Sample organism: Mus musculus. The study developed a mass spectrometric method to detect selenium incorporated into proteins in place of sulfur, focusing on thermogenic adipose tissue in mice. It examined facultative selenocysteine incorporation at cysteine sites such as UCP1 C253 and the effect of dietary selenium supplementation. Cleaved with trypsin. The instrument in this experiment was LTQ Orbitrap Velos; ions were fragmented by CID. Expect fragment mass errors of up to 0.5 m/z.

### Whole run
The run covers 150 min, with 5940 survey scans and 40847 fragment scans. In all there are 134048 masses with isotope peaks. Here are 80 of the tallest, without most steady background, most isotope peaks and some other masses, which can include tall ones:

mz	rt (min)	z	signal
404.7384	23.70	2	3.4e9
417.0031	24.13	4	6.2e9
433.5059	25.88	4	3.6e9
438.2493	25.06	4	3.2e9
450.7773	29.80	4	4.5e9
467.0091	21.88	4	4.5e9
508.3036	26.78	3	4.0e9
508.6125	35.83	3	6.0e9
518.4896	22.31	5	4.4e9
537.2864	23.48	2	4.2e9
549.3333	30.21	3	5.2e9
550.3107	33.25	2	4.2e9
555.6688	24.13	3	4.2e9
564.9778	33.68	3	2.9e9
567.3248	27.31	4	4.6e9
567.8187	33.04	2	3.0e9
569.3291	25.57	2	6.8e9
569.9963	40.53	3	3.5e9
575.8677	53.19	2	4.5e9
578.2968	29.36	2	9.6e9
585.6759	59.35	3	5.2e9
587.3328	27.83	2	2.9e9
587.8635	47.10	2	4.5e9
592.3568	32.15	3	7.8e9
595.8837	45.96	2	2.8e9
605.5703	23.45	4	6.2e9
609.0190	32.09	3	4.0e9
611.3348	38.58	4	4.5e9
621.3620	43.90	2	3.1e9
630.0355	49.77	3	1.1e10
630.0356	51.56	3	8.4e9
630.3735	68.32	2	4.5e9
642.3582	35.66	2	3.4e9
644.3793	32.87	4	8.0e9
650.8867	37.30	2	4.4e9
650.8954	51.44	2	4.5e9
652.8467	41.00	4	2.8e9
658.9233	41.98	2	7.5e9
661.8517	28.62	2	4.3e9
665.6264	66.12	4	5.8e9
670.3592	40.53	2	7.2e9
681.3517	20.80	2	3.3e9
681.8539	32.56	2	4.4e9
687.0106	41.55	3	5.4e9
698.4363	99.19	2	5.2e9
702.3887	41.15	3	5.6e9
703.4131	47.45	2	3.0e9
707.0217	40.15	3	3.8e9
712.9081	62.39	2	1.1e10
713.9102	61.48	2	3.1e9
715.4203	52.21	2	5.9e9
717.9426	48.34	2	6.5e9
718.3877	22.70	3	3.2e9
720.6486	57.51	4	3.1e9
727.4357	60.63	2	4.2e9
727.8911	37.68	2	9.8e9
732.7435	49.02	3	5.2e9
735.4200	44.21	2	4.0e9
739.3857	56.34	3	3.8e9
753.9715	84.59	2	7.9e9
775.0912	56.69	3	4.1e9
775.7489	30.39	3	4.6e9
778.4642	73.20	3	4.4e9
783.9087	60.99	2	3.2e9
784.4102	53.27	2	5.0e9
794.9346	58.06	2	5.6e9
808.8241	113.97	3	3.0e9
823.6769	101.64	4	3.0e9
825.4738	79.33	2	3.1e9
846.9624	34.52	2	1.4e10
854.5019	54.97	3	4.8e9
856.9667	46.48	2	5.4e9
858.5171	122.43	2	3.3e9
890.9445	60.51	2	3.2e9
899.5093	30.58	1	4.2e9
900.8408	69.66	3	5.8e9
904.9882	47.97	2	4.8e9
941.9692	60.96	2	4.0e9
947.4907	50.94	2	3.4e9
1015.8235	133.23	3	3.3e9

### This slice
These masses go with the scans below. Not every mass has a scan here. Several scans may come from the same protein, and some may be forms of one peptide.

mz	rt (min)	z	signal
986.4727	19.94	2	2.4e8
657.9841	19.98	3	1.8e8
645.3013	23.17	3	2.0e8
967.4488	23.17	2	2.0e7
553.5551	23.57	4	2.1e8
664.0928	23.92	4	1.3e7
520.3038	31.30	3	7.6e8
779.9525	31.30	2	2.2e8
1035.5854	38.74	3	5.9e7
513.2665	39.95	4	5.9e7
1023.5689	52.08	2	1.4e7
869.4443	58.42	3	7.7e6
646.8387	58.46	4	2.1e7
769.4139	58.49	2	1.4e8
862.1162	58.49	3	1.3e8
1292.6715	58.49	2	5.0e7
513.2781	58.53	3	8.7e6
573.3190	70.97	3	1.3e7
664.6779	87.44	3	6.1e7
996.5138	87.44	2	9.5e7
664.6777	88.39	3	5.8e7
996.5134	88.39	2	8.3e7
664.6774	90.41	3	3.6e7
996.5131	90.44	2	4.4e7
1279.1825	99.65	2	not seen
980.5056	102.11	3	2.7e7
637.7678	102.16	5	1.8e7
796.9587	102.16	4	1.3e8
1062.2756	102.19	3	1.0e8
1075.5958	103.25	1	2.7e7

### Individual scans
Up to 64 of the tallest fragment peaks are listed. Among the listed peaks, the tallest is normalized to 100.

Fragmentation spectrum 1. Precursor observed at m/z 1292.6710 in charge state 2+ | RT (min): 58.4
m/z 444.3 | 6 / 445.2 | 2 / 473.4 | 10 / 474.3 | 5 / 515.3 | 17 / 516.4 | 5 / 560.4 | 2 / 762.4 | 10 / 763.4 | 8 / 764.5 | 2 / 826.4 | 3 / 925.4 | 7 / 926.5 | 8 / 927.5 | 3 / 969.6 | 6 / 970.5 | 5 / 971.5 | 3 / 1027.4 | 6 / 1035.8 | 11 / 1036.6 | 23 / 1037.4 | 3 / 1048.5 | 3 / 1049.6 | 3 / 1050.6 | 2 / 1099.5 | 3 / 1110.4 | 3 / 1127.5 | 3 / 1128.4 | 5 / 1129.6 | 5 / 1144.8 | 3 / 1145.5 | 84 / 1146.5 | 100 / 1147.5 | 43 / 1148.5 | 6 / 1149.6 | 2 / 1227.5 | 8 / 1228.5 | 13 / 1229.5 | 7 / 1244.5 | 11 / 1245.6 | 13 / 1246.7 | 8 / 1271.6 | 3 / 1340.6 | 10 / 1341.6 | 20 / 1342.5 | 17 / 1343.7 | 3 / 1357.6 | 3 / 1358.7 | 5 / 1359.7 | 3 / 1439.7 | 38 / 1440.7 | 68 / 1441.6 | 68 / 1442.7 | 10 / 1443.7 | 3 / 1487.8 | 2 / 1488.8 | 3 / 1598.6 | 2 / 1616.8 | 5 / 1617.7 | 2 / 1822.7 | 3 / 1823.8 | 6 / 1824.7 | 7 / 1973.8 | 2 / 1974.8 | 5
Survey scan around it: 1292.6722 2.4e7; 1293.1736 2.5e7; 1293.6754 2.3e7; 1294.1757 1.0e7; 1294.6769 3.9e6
Ranked matches: {"[TMT6plex]-DVAPPMEEEIVPGNDTTSPK[TMT6plex]": 0.99}
Assigned peaks:
473.4 y(2)
560.4 y(3)
762.4 y(5)
1048.5 y(8)
1145.5 y(9)
1244.5 y(10)
1357.6 y(11)
1035.8 y(17)++
444.3 b(2)
515.3 b(3)
969.6 b(7)
1227.5 b(9)
1340.6 b(10)
1439.7 b(11)
1822.7 b(15)
1127.5 y(9)-H2O
1128.4 y(9)-NH3
445.2 b(2) M+1
516.4 b(3) M+1

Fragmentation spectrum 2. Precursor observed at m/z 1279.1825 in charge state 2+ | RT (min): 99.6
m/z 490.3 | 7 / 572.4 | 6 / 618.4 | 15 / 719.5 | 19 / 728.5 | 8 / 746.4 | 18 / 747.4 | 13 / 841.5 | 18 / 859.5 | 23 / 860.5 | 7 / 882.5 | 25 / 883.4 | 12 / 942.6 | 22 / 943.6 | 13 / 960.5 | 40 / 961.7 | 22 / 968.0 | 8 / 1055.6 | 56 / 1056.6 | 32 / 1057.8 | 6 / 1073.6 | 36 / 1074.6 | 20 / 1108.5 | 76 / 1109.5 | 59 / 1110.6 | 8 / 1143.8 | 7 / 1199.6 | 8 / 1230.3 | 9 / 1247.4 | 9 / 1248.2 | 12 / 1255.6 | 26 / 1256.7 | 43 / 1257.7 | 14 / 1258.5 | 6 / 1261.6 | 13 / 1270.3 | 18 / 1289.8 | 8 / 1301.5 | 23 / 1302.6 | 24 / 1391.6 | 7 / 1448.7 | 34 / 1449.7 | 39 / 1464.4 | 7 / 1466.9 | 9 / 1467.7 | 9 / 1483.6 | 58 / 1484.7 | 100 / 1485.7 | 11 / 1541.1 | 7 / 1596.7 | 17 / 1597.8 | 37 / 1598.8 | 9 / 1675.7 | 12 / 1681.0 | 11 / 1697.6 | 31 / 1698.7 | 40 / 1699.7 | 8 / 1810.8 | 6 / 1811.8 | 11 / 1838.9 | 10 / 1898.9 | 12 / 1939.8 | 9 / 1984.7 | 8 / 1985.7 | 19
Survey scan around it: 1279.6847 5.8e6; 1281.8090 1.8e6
Ranked matches: {"[TMT6plex]-ITQSSLTIC[Nethylmaleimide]FPEYTGANK[TMT6plex] picked at isotope +1": 0.99}
Assigned peaks:
490.3 y(2)
618.4 y(4)
719.5 y(5)
882.5 y(6)
1108.5 y(8)
1255.6 y(9)
1483.6 y(10)
1596.7 y(11)
1697.6 y(12)
1810.8 y(13)
572.4 b(3)
746.4 b(5)
859.5 b(6)
960.5 b(7)
1073.6 b(8)
1448.7 b(10)
728.5 b(5)-H2O
841.5 b(6)-H2O
942.6 b(7)-H2O
1055.6 b(8)-H2O
860.5 b(6) M+1
883.4 y(6) M+1
961.7 b(7) M+1
1056.6 b(8)-H2O M+1
1074.6 b(8) M+1
1109.5 y(8) M+1
1449.7 b(10) M+1
1698.7 y(12) M+1

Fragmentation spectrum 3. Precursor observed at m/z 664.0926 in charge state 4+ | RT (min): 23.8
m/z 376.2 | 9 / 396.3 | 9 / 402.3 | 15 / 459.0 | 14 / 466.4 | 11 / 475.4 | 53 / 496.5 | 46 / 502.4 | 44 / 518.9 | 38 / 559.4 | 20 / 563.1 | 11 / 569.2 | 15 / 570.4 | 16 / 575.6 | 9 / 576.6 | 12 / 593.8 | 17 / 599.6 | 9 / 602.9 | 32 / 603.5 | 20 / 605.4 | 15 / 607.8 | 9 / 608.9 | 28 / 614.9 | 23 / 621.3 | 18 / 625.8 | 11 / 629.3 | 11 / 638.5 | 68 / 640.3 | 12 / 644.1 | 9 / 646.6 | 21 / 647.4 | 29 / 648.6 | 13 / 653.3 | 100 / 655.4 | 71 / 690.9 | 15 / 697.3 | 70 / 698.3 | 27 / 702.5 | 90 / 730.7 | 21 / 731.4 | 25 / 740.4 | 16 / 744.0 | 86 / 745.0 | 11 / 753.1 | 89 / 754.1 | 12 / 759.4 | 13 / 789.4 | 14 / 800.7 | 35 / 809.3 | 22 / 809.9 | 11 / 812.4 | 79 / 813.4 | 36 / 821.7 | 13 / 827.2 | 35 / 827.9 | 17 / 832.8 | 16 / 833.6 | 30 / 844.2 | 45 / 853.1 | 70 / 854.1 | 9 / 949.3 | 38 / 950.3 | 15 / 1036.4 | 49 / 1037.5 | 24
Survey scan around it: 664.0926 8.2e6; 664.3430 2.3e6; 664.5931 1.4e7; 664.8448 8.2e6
Ranked matches: {"[TMT6plex]-K[TMT6plex]AEESNSAQTLSHDGGFFNR": 0.99}
Assigned peaks:
640.3 y(5)
697.3 y(6)
812.4 y(7)
949.3 y(8)
475.4 y(8)++
1036.4 y(9)
518.9 y(9)++
575.6 y(10)++
625.8 y(11)++
459.0 b(4)++
502.4 b(5)++
602.9 b(7)++
638.5 b(8)++
702.5 b(9)++
753.1 b(10)++
853.1 b(12)++
653.3 b(14)+++
827.2 b(19)+++
759.4 a(3)
559.4 a(1) or b(6)++
698.3 y(6) M+1
813.4 y(7) M+1
950.3 y(8) M+1
1037.5 y(9) M+1

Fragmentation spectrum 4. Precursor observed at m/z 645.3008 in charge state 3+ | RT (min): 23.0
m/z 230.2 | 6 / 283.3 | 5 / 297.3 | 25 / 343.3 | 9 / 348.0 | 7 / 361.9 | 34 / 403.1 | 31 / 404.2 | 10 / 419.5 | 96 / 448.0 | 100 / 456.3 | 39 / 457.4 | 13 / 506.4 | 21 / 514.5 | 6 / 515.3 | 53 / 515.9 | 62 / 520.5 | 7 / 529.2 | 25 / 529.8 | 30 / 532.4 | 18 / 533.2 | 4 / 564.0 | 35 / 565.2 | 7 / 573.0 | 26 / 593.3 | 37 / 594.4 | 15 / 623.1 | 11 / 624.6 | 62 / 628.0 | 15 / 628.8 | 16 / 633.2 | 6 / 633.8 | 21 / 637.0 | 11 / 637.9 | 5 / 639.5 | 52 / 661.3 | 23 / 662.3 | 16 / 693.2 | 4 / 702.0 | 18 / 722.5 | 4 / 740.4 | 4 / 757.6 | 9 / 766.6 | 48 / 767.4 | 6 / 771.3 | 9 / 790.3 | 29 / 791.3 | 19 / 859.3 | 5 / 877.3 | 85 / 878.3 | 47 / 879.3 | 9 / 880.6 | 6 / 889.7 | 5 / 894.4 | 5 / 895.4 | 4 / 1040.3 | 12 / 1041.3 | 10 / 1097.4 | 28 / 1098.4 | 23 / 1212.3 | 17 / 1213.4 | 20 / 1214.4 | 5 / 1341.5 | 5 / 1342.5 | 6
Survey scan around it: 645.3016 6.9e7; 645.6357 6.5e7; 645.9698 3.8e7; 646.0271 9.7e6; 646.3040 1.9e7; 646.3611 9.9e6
Ranked matches: {"[TMT6plex]-IIHEDGYSEEEC[Nethylmaleimide]R": 0.99}
Assigned peaks:
403.1 y(2)
532.4 y(3)
661.3 y(4)
790.3 y(5)
877.3 y(6)
1040.3 y(7)
1097.4 y(8)
1212.3 y(9)
1341.5 y(10)
343.3 b(1)
456.3 b(2)
593.3 b(3)
297.3 b(3)++
722.5 b(4)
361.9 b(4)++
419.5 b(5)++
894.4 b(6)
448.0 b(6)++
529.2 b(7)++
573.0 b(8)++
702.0 b(10)++
766.6 b(11)++
880.6 b(12)++
859.3 y(6)-H2O
564.0 b(8)-H2O++
628.8 b(9)-H2O++ or b(9)-NH3++
639.5 parent-H2O+++
404.2 y(2) M+1
457.4 b(2) M+1
533.2 y(3) M+1
594.4 b(3) M+1
791.3 y(5) M+1
878.3 y(6) M+1
1041.3 y(7) M+1
1098.4 y(8) M+1

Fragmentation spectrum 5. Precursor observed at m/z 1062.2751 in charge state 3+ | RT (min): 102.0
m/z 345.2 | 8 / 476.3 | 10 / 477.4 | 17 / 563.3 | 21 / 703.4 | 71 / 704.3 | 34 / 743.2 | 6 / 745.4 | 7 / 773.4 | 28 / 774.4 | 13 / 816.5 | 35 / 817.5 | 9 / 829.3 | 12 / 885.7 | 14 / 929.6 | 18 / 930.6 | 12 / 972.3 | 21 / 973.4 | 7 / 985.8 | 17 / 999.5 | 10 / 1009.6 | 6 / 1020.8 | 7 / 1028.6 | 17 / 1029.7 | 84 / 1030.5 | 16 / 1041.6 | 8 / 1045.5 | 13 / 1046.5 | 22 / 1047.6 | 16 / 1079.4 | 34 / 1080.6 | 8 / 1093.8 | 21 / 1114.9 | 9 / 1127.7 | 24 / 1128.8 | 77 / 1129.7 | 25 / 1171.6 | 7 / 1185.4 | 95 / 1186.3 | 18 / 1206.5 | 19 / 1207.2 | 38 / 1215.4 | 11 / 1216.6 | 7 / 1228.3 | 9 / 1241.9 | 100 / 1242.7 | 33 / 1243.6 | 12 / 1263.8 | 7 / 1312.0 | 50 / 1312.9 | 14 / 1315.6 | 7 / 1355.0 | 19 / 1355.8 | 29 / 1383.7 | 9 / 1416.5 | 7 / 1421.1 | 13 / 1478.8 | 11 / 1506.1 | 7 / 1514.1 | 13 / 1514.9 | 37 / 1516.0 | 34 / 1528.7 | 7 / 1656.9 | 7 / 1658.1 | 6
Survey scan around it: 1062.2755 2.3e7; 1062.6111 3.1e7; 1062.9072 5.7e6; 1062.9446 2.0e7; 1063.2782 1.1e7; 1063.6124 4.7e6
Ranked matches: {"[TMT6plex]-DMSPLPESEVTLGK[TMT6plex]DVVILPETK[TMT6plex]": 0.99}
Assigned peaks:
477.4 y(2)
703.4 y(4)
816.5 y(5)
929.6 y(6)
1028.6 y(7)
1127.7 y(8)
1242.7 y(9)
1656.9 y(11)
829.3 y(11)++
885.7 y(12)++
985.8 y(14)++
1093.8 y(16)++
1206.5 y(18)++
1312.0 y(20)++
1421.1 y(22)++
345.2 b(1)
476.3 b(2)
563.3 b(3)
773.4 b(5)
999.5 b(7)
1528.7 b(12)
972.3 b(14)++
1029.7 b(15)++
1079.4 b(16)++
1128.8 b(17)++
1185.4 b(18)++
1241.9 b(19)++
745.4 a(5)
1041.6 y(15)-NH3++ or y(15)-H2O++
1355.0 b(21)++ or y(21)++
704.3 y(4) M+1
774.4 b(5) M+1
817.5 y(5) M+1
930.6 y(6) M+1
1243.6 y(9) M+1
1658.1 y(11) M+1

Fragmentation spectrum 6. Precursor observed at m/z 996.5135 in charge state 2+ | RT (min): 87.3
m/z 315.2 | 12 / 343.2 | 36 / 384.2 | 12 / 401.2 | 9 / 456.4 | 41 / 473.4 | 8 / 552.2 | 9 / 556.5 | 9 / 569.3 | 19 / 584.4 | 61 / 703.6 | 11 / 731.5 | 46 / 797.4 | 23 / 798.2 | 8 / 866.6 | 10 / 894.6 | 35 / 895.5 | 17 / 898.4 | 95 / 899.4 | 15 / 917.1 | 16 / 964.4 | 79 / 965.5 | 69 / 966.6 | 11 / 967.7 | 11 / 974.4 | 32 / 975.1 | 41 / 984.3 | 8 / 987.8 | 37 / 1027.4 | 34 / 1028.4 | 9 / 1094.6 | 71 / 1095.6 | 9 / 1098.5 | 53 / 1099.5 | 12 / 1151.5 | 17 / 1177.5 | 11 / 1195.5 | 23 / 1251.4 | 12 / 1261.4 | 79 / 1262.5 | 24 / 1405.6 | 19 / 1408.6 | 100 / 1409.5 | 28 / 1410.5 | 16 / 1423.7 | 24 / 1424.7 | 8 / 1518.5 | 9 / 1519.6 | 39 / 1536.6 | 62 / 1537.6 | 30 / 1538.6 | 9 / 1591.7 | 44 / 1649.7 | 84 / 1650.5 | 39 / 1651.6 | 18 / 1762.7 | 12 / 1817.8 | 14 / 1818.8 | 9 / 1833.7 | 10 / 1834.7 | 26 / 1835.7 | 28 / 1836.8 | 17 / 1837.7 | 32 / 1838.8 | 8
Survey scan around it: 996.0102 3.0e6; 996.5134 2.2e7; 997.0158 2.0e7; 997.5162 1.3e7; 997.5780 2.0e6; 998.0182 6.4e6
Ranked matches: {"[TMT6plex]-LLQFYAETC[Nethylmaleimide]PAPER": 0.99}
Assigned peaks:
401.2 y(3)
569.3 y(5)
797.4 y(6)
898.4 y(7)
1027.4 y(8)
1098.5 y(9)
1261.4 y(10)
1408.6 y(11)
1536.6 y(12)
1649.7 y(13)
343.2 b(1)
456.4 b(2)
584.4 b(3)
731.5 b(4)
894.6 b(5)
1094.6 b(7)
1195.5 b(8)
1423.7 b(9)
1591.7 b(11)
1817.8 b(13)
384.2 y(3)-NH3
552.2 y(5)-NH3
1177.5 b(8)-H2O
1405.6 b(9)-H2O
315.2 a(1)
556.5 a(3)
703.6 a(4)
866.6 a(5)
987.8 parent-H2O++
798.2 y(6) M+1
895.5 b(5) M+1
899.4 y(7) M+1
1028.4 y(8) M+1
1095.6 b(7) M+1
1099.5 y(9) M+1
1262.5 y(10) M+1
1409.5 y(11) M+1
1424.7 b(9) M+1
1537.6 y(12) M+1
1650.5 y(13) M+1
1818.8 b(13) M+1

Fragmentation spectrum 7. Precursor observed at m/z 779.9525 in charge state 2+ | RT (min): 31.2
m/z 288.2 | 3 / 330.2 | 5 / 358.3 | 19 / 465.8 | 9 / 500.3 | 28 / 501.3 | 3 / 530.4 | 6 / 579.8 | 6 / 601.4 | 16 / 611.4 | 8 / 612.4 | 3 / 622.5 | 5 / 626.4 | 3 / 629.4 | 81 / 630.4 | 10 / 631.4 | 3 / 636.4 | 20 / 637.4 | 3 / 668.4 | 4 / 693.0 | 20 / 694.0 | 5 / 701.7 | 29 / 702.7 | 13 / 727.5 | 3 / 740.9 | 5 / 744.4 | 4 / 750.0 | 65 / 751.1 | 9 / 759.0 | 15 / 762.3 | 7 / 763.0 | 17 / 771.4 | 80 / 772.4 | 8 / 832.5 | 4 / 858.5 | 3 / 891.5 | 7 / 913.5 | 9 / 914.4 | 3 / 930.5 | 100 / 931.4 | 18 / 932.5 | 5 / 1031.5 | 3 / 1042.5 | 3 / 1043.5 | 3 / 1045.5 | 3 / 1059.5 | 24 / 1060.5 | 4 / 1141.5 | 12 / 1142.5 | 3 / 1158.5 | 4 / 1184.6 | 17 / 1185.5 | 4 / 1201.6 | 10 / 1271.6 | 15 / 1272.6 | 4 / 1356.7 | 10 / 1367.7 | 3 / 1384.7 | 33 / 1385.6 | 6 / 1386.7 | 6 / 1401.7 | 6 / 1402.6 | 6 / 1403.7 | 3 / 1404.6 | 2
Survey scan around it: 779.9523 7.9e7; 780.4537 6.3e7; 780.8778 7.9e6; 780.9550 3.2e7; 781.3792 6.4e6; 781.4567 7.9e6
Ranked matches: {"[TMT6plex]-QPGRFDEVLIR": 0.99}
Assigned peaks:
288.2 y(2)
500.3 y(4)
629.4 y(5)
744.4 y(6)
891.5 y(7)
1201.6 y(10)
601.4 y(10)++
358.3 b(1)
668.4 b(4)
930.5 b(6)
465.8 b(6)++
1059.5 b(7)
1158.5 b(8)
1271.6 b(9)
636.4 b(9)++
1384.7 b(10)
693.0 b(10)++
611.4 y(5)-H2O
1184.6 y(10)-NH3
913.5 b(6)-NH3
1042.5 b(7)-NH3
1141.5 b(8)-NH3
1367.7 b(10)-NH3
330.2 a(1)
1031.5 a(7)
1356.7 a(10)
501.3 y(4) M+1
630.4 y(5) M+1
914.4 b(6)-NH3 M+1
931.4 b(6) M+1
1043.5 b(7)-NH3 M+1
1060.5 b(7) M+1
1142.5 b(8)-NH3 M+1
1185.5 y(10)-NH3 M+1
1272.6 b(9) M+1
1385.6 b(10) M+1

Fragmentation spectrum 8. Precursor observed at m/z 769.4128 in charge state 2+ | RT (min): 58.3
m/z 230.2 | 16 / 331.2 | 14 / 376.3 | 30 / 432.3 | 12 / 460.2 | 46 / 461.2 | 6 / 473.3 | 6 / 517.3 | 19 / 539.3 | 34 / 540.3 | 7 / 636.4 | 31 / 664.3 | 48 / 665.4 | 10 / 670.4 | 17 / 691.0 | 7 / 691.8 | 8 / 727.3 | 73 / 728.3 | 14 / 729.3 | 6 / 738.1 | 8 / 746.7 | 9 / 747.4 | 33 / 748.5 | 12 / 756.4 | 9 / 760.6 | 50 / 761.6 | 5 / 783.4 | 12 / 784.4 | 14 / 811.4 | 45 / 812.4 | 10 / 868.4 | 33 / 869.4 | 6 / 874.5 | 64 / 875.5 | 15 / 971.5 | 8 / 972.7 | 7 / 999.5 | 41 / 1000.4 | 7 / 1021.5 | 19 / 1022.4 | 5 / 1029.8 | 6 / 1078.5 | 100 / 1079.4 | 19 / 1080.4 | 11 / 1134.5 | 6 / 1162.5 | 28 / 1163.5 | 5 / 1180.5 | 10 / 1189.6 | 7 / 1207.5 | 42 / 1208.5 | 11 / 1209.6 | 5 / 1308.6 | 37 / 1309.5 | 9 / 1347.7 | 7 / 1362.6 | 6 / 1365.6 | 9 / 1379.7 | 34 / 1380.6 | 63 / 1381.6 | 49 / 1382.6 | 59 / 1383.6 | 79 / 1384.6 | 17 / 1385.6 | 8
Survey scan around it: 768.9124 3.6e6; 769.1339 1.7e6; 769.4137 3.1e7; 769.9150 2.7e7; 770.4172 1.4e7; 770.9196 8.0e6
Ranked matches: {"[TMT6plex]-TEGFFGMYK[TMT6plex]": 0.99}
Assigned peaks:
376.3 y(1)
539.3 y(2)
670.4 y(3)
727.3 y(4)
874.5 y(5)
1021.5 y(6)
1078.5 y(7)
1207.5 y(8)
331.2 b(1)
460.2 b(2)
517.3 b(3)
664.3 b(4)
811.4 b(5)
868.4 b(6)
999.5 b(7)
1162.5 b(8)
1189.6 y(8)-H2O
432.3 a(2)
783.4 a(5)
971.5 a(7)
1134.5 a(8)
760.6 parent-H2O++
461.2 b(2) M+1
540.3 y(2) M+1
665.4 b(4) M+1
728.3 y(4) M+1
812.4 b(5) M+1
869.4 b(6) M+1
875.5 y(5) M+1
1000.4 b(7) M+1
1022.4 y(6) M+1
1079.4 y(7) M+1
1163.5 b(8) M+1
1208.5 y(8) M+1

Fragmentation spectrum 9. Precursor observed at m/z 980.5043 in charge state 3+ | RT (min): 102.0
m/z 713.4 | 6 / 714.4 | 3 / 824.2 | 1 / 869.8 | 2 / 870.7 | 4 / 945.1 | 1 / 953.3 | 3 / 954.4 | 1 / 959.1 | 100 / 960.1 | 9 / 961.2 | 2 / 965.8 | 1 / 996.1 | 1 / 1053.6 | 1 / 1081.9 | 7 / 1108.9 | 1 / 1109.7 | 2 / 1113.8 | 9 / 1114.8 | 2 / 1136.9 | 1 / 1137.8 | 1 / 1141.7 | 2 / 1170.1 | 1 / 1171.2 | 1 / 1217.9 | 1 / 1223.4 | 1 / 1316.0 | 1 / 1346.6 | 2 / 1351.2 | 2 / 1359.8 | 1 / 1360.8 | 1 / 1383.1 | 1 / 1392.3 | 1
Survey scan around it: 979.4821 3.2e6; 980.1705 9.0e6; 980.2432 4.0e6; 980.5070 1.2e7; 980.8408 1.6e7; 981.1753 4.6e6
Ranked matches: {"[TMT6plex]-SLC[Nethylmaleimide]PETWPM[Oxidation]WAGRPQDGVAVLVR picked at isotope +1": 0.35}
Assigned peaks:
713.4 y(7)
1113.8 b(16)++
714.4 y(7) M+1

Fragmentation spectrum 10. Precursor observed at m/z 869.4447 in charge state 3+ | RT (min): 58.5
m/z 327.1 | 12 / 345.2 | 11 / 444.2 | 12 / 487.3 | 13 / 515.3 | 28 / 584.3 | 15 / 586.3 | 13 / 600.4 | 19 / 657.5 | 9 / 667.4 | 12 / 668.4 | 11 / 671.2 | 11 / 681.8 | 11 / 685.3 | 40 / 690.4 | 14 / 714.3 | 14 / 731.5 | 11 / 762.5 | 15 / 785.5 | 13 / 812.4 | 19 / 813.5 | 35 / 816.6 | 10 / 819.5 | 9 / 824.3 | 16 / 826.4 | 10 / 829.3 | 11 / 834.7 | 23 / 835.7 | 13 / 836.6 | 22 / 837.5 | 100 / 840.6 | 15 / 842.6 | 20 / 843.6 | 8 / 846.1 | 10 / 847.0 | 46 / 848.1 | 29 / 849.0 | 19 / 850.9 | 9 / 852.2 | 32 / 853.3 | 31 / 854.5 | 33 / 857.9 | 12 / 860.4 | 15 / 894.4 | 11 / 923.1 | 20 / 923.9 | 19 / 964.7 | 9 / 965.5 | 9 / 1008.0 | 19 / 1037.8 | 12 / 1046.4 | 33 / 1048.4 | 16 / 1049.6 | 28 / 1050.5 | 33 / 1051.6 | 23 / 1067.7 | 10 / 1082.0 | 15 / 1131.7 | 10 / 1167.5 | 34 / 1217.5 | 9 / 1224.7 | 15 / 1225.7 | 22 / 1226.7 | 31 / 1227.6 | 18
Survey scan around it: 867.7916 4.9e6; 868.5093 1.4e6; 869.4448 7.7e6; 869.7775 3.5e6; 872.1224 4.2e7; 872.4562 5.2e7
Ranked matches: {"[TMT6plex]-DVAPPMEEEIVPGNDTTSPK[TMT6plex] with a sodium ion in place of a proton (+21.982 Da) (unlocalised)": 0.40}
Assigned peaks:
762.5 y(5)
1167.5 y(9)
690.4 y(11)++
819.5 y(13)++
1046.4 y(17)++
1082.0 y(18)++
1131.7 y(19)++
345.2 b(1)
444.2 b(2)
515.3 b(3)
840.6 b(6)
671.2 b(10)++
854.5 b(14)++
923.1 b(15)++
1067.7 b(18)++
487.3 a(3)
584.3 y(9)++ or a(4)

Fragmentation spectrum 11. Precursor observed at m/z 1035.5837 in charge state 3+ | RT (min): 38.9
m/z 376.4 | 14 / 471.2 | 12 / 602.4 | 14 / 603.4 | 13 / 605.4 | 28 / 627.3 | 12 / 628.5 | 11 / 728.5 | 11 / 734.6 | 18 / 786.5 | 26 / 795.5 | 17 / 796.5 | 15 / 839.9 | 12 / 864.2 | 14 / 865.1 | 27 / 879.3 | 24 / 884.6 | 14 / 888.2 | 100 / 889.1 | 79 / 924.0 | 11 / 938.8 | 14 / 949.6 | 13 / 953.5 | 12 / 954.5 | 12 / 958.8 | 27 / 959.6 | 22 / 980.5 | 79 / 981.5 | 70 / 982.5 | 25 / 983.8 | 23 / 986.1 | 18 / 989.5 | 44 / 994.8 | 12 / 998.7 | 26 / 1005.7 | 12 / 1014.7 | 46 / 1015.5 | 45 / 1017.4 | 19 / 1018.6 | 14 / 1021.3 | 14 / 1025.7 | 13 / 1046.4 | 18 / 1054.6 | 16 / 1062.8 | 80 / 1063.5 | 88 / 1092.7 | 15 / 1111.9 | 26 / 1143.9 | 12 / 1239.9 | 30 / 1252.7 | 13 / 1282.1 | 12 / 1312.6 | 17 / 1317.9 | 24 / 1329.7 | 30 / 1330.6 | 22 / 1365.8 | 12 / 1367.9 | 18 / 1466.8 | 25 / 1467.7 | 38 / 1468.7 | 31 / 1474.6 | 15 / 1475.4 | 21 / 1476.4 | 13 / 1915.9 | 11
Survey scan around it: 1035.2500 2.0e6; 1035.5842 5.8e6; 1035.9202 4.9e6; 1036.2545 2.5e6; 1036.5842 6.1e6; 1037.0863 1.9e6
Ranked matches: {"[TMT6plex]-AAVGVTGNDITTPPN[Deamidated]K[TMT6plex]EPPPSPEK[TMT6plex]": 0.80}
Assigned peaks:
602.4 y(3)
786.5 y(5)
980.5 y(7)
1466.8 y(9)
839.9 y(11)++
888.2 y(12)++
938.8 y(13)++
989.5 y(14)++
1046.4 y(15)++
1239.9 y(19)++
1317.9 y(21)++
471.2 b(3)
627.3 b(5)
728.5 b(6)
1014.7 b(9)
1329.7 b(12)
998.7 b(16)++
1063.5 b(17)++
1111.9 b(18)++
1252.7 b(21)++
1330.6 b(12) M+1

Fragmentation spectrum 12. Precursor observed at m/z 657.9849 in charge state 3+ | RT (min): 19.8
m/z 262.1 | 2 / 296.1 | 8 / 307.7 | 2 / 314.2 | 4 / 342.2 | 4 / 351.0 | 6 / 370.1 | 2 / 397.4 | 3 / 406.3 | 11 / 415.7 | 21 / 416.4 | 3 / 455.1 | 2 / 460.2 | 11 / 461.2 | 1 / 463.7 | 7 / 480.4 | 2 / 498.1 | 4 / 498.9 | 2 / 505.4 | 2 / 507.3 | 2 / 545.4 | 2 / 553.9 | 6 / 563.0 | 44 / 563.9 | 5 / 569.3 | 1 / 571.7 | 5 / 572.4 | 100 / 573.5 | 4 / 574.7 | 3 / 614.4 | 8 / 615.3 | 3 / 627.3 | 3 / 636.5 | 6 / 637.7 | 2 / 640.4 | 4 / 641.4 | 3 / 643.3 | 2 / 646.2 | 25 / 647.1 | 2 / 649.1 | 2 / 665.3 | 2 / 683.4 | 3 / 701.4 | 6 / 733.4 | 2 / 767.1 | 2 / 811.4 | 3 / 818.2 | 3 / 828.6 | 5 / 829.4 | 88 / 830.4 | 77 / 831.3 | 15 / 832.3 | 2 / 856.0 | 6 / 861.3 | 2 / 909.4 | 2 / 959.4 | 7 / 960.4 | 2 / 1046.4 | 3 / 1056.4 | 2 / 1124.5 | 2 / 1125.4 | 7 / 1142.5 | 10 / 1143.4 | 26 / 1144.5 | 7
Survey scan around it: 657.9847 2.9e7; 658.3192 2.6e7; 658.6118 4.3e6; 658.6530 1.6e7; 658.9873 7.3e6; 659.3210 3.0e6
Ranked matches: {"[TMT6plex]-ETPGSQPSEPC[Nethylmaleimide]SGVSR": 0.99}
Assigned peaks:
262.1 y(2)
830.4 y(7)
959.4 y(8)
1046.4 y(9)
1143.4 y(10)
572.4 y(10)++
636.5 y(11)++
460.2 b(2)
614.4 b(4)
701.4 b(5)
829.4 b(6)
507.3 b(8)++
1142.5 b(9)
856.0 b(14)++
627.3 y(11)-H2O++
683.4 b(5)-H2O
811.4 b(6)-H2O
909.4 b(7)-NH3
563.0 b(9)-H2O++
415.7 y(7)++ or b(6)++
461.2 b(2) M+1
615.3 b(4) M+1
831.3 y(7) M+1
960.4 y(8) M+1
1144.5 y(10) M+1

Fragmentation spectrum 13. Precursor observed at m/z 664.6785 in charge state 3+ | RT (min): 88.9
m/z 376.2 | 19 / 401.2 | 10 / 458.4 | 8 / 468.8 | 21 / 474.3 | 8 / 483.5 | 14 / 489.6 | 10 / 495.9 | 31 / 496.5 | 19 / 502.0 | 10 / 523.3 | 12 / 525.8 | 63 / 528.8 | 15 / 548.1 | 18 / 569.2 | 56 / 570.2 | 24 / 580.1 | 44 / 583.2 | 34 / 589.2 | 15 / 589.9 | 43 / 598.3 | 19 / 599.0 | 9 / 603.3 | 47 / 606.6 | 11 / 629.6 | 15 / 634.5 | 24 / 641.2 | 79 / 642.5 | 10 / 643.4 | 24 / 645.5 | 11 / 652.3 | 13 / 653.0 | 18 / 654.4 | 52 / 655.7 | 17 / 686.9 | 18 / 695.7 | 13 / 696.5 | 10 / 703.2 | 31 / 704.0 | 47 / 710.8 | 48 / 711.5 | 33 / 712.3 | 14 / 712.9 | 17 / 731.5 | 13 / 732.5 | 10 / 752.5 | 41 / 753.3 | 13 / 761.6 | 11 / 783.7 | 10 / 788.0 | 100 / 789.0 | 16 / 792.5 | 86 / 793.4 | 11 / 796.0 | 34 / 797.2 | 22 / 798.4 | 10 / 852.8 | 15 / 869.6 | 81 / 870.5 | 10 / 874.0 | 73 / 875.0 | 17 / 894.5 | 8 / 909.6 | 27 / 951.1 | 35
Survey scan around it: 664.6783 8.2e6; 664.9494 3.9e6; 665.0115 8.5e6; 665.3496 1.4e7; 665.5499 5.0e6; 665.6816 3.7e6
Same neutral mass as scan 6, at another charge, but 2 min later. The peaks in common include that scan's b(4), b(5), y(3) and y(5).
Ranked matches: {"[TMT6plex]-LLQFYAETC[Nethylmaleimide]PAPER": 0.90}
Assigned peaks:
401.2 y(3)
569.2 y(5)
731.5 b(4)
894.5 b(5)
548.1 b(7)++
598.3 b(8)++
909.6 b(13)++
570.2 y(5) M+1

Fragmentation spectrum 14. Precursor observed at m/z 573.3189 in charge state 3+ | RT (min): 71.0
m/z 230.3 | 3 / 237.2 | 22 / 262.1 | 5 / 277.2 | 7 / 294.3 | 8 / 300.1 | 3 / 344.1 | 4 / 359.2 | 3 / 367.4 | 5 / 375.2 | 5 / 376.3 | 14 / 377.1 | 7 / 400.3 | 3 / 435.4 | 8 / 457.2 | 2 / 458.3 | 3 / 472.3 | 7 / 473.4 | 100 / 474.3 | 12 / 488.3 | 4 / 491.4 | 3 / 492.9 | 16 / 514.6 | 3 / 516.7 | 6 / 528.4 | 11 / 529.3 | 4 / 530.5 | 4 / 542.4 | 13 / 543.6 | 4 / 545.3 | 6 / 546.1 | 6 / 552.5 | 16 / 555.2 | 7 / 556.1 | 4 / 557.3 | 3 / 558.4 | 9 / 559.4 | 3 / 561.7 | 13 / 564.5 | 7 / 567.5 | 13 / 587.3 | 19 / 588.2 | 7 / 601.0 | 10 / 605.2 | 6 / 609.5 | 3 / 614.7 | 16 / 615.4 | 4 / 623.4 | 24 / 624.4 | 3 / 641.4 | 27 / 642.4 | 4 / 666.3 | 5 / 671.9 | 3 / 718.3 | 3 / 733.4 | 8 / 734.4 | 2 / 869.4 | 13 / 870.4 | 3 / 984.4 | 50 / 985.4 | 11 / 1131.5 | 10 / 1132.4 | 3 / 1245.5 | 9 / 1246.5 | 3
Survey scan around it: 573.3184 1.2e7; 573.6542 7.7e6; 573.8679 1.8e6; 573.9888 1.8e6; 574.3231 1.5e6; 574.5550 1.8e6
Ranked matches: {"[TMT6plex]-VAQLC[Nethylmaleimide]DFNPK[TMT6plex]": 0.99}
Assigned peaks:
376.3 y(1)
473.4 y(2)
237.2 y(2)++
587.3 y(3)
294.3 y(3)++
400.3 b(2)
528.4 b(3)
641.4 b(4)
869.4 b(5)
435.4 b(5)++
984.4 b(6)
492.9 b(6)++
1131.5 b(7)
1245.5 b(8)
671.9 b(9)++
359.2 y(1)-NH3
623.4 b(8)++ or b(4)-H2O
567.5 parent-H2O+++
474.3 y(2) M+1
529.3 b(3) M+1
588.2 y(3) M+1
642.4 b(4) M+1
870.4 b(5) M+1
985.4 b(6) M+1
1132.4 b(7) M+1
1246.5 b(8) M+1

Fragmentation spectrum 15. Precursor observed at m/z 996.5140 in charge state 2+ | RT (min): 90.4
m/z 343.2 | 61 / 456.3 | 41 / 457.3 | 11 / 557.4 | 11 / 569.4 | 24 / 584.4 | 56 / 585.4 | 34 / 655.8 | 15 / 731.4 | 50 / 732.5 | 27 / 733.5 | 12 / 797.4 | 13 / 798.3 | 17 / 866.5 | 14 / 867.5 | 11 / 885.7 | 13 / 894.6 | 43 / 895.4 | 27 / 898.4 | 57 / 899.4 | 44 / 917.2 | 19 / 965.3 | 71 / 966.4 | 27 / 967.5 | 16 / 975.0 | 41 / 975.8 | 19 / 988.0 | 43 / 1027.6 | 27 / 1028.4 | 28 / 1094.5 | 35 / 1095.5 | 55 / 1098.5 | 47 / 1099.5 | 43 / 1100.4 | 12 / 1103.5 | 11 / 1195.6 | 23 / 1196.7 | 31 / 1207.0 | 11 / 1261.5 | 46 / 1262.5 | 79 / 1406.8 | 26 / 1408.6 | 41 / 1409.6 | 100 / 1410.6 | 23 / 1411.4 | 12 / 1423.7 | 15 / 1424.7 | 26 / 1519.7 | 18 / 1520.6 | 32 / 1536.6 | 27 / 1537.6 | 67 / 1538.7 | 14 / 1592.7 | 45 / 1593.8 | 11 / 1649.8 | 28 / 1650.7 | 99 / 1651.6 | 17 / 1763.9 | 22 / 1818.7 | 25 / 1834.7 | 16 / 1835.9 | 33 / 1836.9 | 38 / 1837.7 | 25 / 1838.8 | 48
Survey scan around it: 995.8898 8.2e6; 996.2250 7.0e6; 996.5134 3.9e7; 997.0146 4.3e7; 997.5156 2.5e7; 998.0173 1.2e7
Same neutral mass as scan 13, in a different charge state, but 2 min later. Recurring here: scan 13's b(4), b(5) and y(5).
Ranked matches: {"[TMT6plex]-LLQFYAETC[Nethylmaleimide]PAPER": 0.99}
Assigned peaks:
569.4 y(5)
797.4 y(6)
898.4 y(7)
1027.6 y(8)
1098.5 y(9)
1261.5 y(10)
1408.6 y(11)
1536.6 y(12)
1649.8 y(13)
343.2 b(1)
456.3 b(2)
584.4 b(3)
731.4 b(4)
894.6 b(5)
1094.5 b(7)
1195.6 b(8)
1423.7 b(9)
1520.6 b(10)
1519.7 y(12)-NH3
866.5 a(5)
457.3 b(2) M+1
732.5 b(4) M+1
895.4 b(5) M+1

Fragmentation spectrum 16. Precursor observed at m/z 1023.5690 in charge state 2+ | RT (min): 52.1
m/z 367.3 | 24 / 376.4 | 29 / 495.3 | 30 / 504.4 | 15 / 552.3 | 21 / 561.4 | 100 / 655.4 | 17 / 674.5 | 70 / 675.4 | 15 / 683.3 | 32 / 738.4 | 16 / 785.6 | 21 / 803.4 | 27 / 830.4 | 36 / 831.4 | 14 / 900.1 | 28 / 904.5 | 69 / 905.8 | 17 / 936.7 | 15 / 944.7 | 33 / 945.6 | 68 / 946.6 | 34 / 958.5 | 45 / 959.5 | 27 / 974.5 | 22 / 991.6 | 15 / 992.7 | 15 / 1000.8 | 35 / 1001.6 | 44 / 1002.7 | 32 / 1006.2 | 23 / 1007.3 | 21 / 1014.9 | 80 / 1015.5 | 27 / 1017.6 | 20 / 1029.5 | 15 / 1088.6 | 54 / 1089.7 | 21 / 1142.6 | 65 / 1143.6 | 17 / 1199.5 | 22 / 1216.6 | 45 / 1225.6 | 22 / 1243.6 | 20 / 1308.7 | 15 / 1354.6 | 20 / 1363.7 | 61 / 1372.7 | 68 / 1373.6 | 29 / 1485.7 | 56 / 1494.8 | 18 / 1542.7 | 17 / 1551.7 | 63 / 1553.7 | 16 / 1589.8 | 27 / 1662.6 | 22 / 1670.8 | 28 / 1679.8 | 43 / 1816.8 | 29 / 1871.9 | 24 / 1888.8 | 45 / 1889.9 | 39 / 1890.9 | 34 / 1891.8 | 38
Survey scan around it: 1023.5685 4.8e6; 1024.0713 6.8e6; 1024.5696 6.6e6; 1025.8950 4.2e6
Ranked matches: {"[TMT6plex]-HQGMFQALTEIGQK[TMT6plex]": 0.99}
Assigned peaks:
376.4 y(1)
504.4 y(2)
561.4 y(3)
674.5 y(4)
803.4 y(5)
904.5 y(6)
1017.6 y(7)
1088.6 y(8)
1216.6 y(9)
1363.7 y(10)
1494.8 y(11)
1551.7 y(12)
1679.8 y(13)
367.3 b(1)
495.3 b(2)
552.3 b(3)
683.3 b(4)
830.4 b(5)
958.5 b(6)
1029.5 b(7)
1142.6 b(8)
1243.6 b(9)
1372.7 b(10)
1485.7 b(11)
1542.7 b(12)
1670.8 b(13)
1225.6 b(9)-H2O
1354.6 b(10)-H2O
655.4 a(4)
1014.9 parent-H2O++
1015.5 parent-NH3++
675.4 y(4) M+1
831.4 b(5) M+1
959.5 b(6) M+1
1089.7 y(8) M+1
1143.6 b(8) M+1
1373.6 b(10) M+1

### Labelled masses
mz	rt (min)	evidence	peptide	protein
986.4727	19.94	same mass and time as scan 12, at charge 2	[TMT6plex]-ETPGSQPSEPC[Nethylmaleimide]SGVSR	Map4
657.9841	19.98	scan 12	[TMT6plex]-ETPGSQPSEPC[Nethylmaleimide]SGVSR	Map4
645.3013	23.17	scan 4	[TMT6plex]-IIHEDGYSEEEC[Nethylmaleimide]R	Gnai2
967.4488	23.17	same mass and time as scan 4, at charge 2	[TMT6plex]-IIHEDGYSEEEC[Nethylmaleimide]R	Gnai2
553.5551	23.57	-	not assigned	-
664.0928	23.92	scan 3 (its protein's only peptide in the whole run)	[TMT6plex]-K[TMT6plex]AEESNSAQTLSHDGGFFNR	Gkap1 (rests on one peptide)
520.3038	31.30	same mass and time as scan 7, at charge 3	[TMT6plex]-QPGRFDEVLIR	Myo1c
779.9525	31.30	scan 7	[TMT6plex]-QPGRFDEVLIR	Myo1c
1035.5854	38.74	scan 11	[TMT6plex]-AAVGVTGNDITTPPN[Deamidated]K[TMT6plex]EPPPSPEK[TMT6plex] (uncertain)	Map4, if the peptide is right
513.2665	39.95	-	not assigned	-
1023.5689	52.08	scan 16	[TMT6plex]-HQGMFQALTEIGQK[TMT6plex]	Slc25a35
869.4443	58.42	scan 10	[TMT6plex]-DVAPPMEEEIVPGNDTTSPK[TMT6plex] plus a sodium ion in place of a proton (+21.982 Da), site not determined (only a guess)	Map4, if the peptide is right
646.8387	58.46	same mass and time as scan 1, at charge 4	[TMT6plex]-DVAPPMEEEIVPGNDTTSPK[TMT6plex]	Map4
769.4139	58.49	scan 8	[TMT6plex]-TEGFFGMYK[TMT6plex]	Slc25a35
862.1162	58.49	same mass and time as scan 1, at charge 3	[TMT6plex]-DVAPPMEEEIVPGNDTTSPK[TMT6plex]	Map4
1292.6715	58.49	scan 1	[TMT6plex]-DVAPPMEEEIVPGNDTTSPK[TMT6plex]	Map4
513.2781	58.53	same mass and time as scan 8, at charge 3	[TMT6plex]-TEGFFGMYK[TMT6plex]	Slc25a35
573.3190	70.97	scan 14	[TMT6plex]-VAQLC[Nethylmaleimide]DFNPK[TMT6plex]	Cltb
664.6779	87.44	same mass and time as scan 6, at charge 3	[TMT6plex]-LLQFYAETC[Nethylmaleimide]PAPER	Myo1c
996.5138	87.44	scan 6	[TMT6plex]-LLQFYAETC[Nethylmaleimide]PAPER	Myo1c
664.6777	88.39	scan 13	[TMT6plex]-LLQFYAETC[Nethylmaleimide]PAPER	Myo1c
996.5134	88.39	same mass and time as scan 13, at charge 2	[TMT6plex]-LLQFYAETC[Nethylmaleimide]PAPER	Myo1c
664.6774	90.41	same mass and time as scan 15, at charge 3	[TMT6plex]-LLQFYAETC[Nethylmaleimide]PAPER	Myo1c
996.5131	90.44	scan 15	[TMT6plex]-LLQFYAETC[Nethylmaleimide]PAPER	Myo1c
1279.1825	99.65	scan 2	[TMT6plex]-ITQSSLTIC[Nethylmaleimide]FPEYTGANK[TMT6plex] picked at isotope +1	Gnai2
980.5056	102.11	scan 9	[TMT6plex]-SLC[Nethylmaleimide]PETWPM[Oxidation]WAGRPQDGVAVLVR picked at isotope +1 (only a guess)	Myo1c, if the peptide is right
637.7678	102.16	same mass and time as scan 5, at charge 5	[TMT6plex]-DMSPLPESEVTLGK[TMT6plex]DVVILPETK[TMT6plex]	Map4
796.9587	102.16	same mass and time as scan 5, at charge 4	[TMT6plex]-DMSPLPESEVTLGK[TMT6plex]DVVILPETK[TMT6plex]	Map4
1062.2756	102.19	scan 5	[TMT6plex]-DMSPLPESEVTLGK[TMT6plex]DVVILPETK[TMT6plex]	Map4
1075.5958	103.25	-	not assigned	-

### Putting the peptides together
- Scans 1, 5 and 12: 3 peptides of Microtubule-associated protein 4 (Map4, P27546). These scans cover residues 328-347, 473-495 and 626-641 of its 1125 residues. Scans 10 and 11 may belong here too.
- Scans 2 and 4: 2 peptides of Guanine nucleotide-binding protein G(i) subunit alpha-2 (Gnai2, P08752). These scans cover residues 55-67 and 279-296 of its 355 residues.
- Scans 6, 7, 13 and 15: 2 peptides of Unconventional myosin-Ic (Myo1c, Q9WTI7). These scans cover residues 153-166 and 633-643 of its 1063 residues. Scan 9 may belong here too.
- Scans 8 and 16: 2 peptides of Solute carrier family 25 member 35 (Slc25a35, Q5SWT3). These scans cover residues 146-159 and 260-268 of its 300 residues.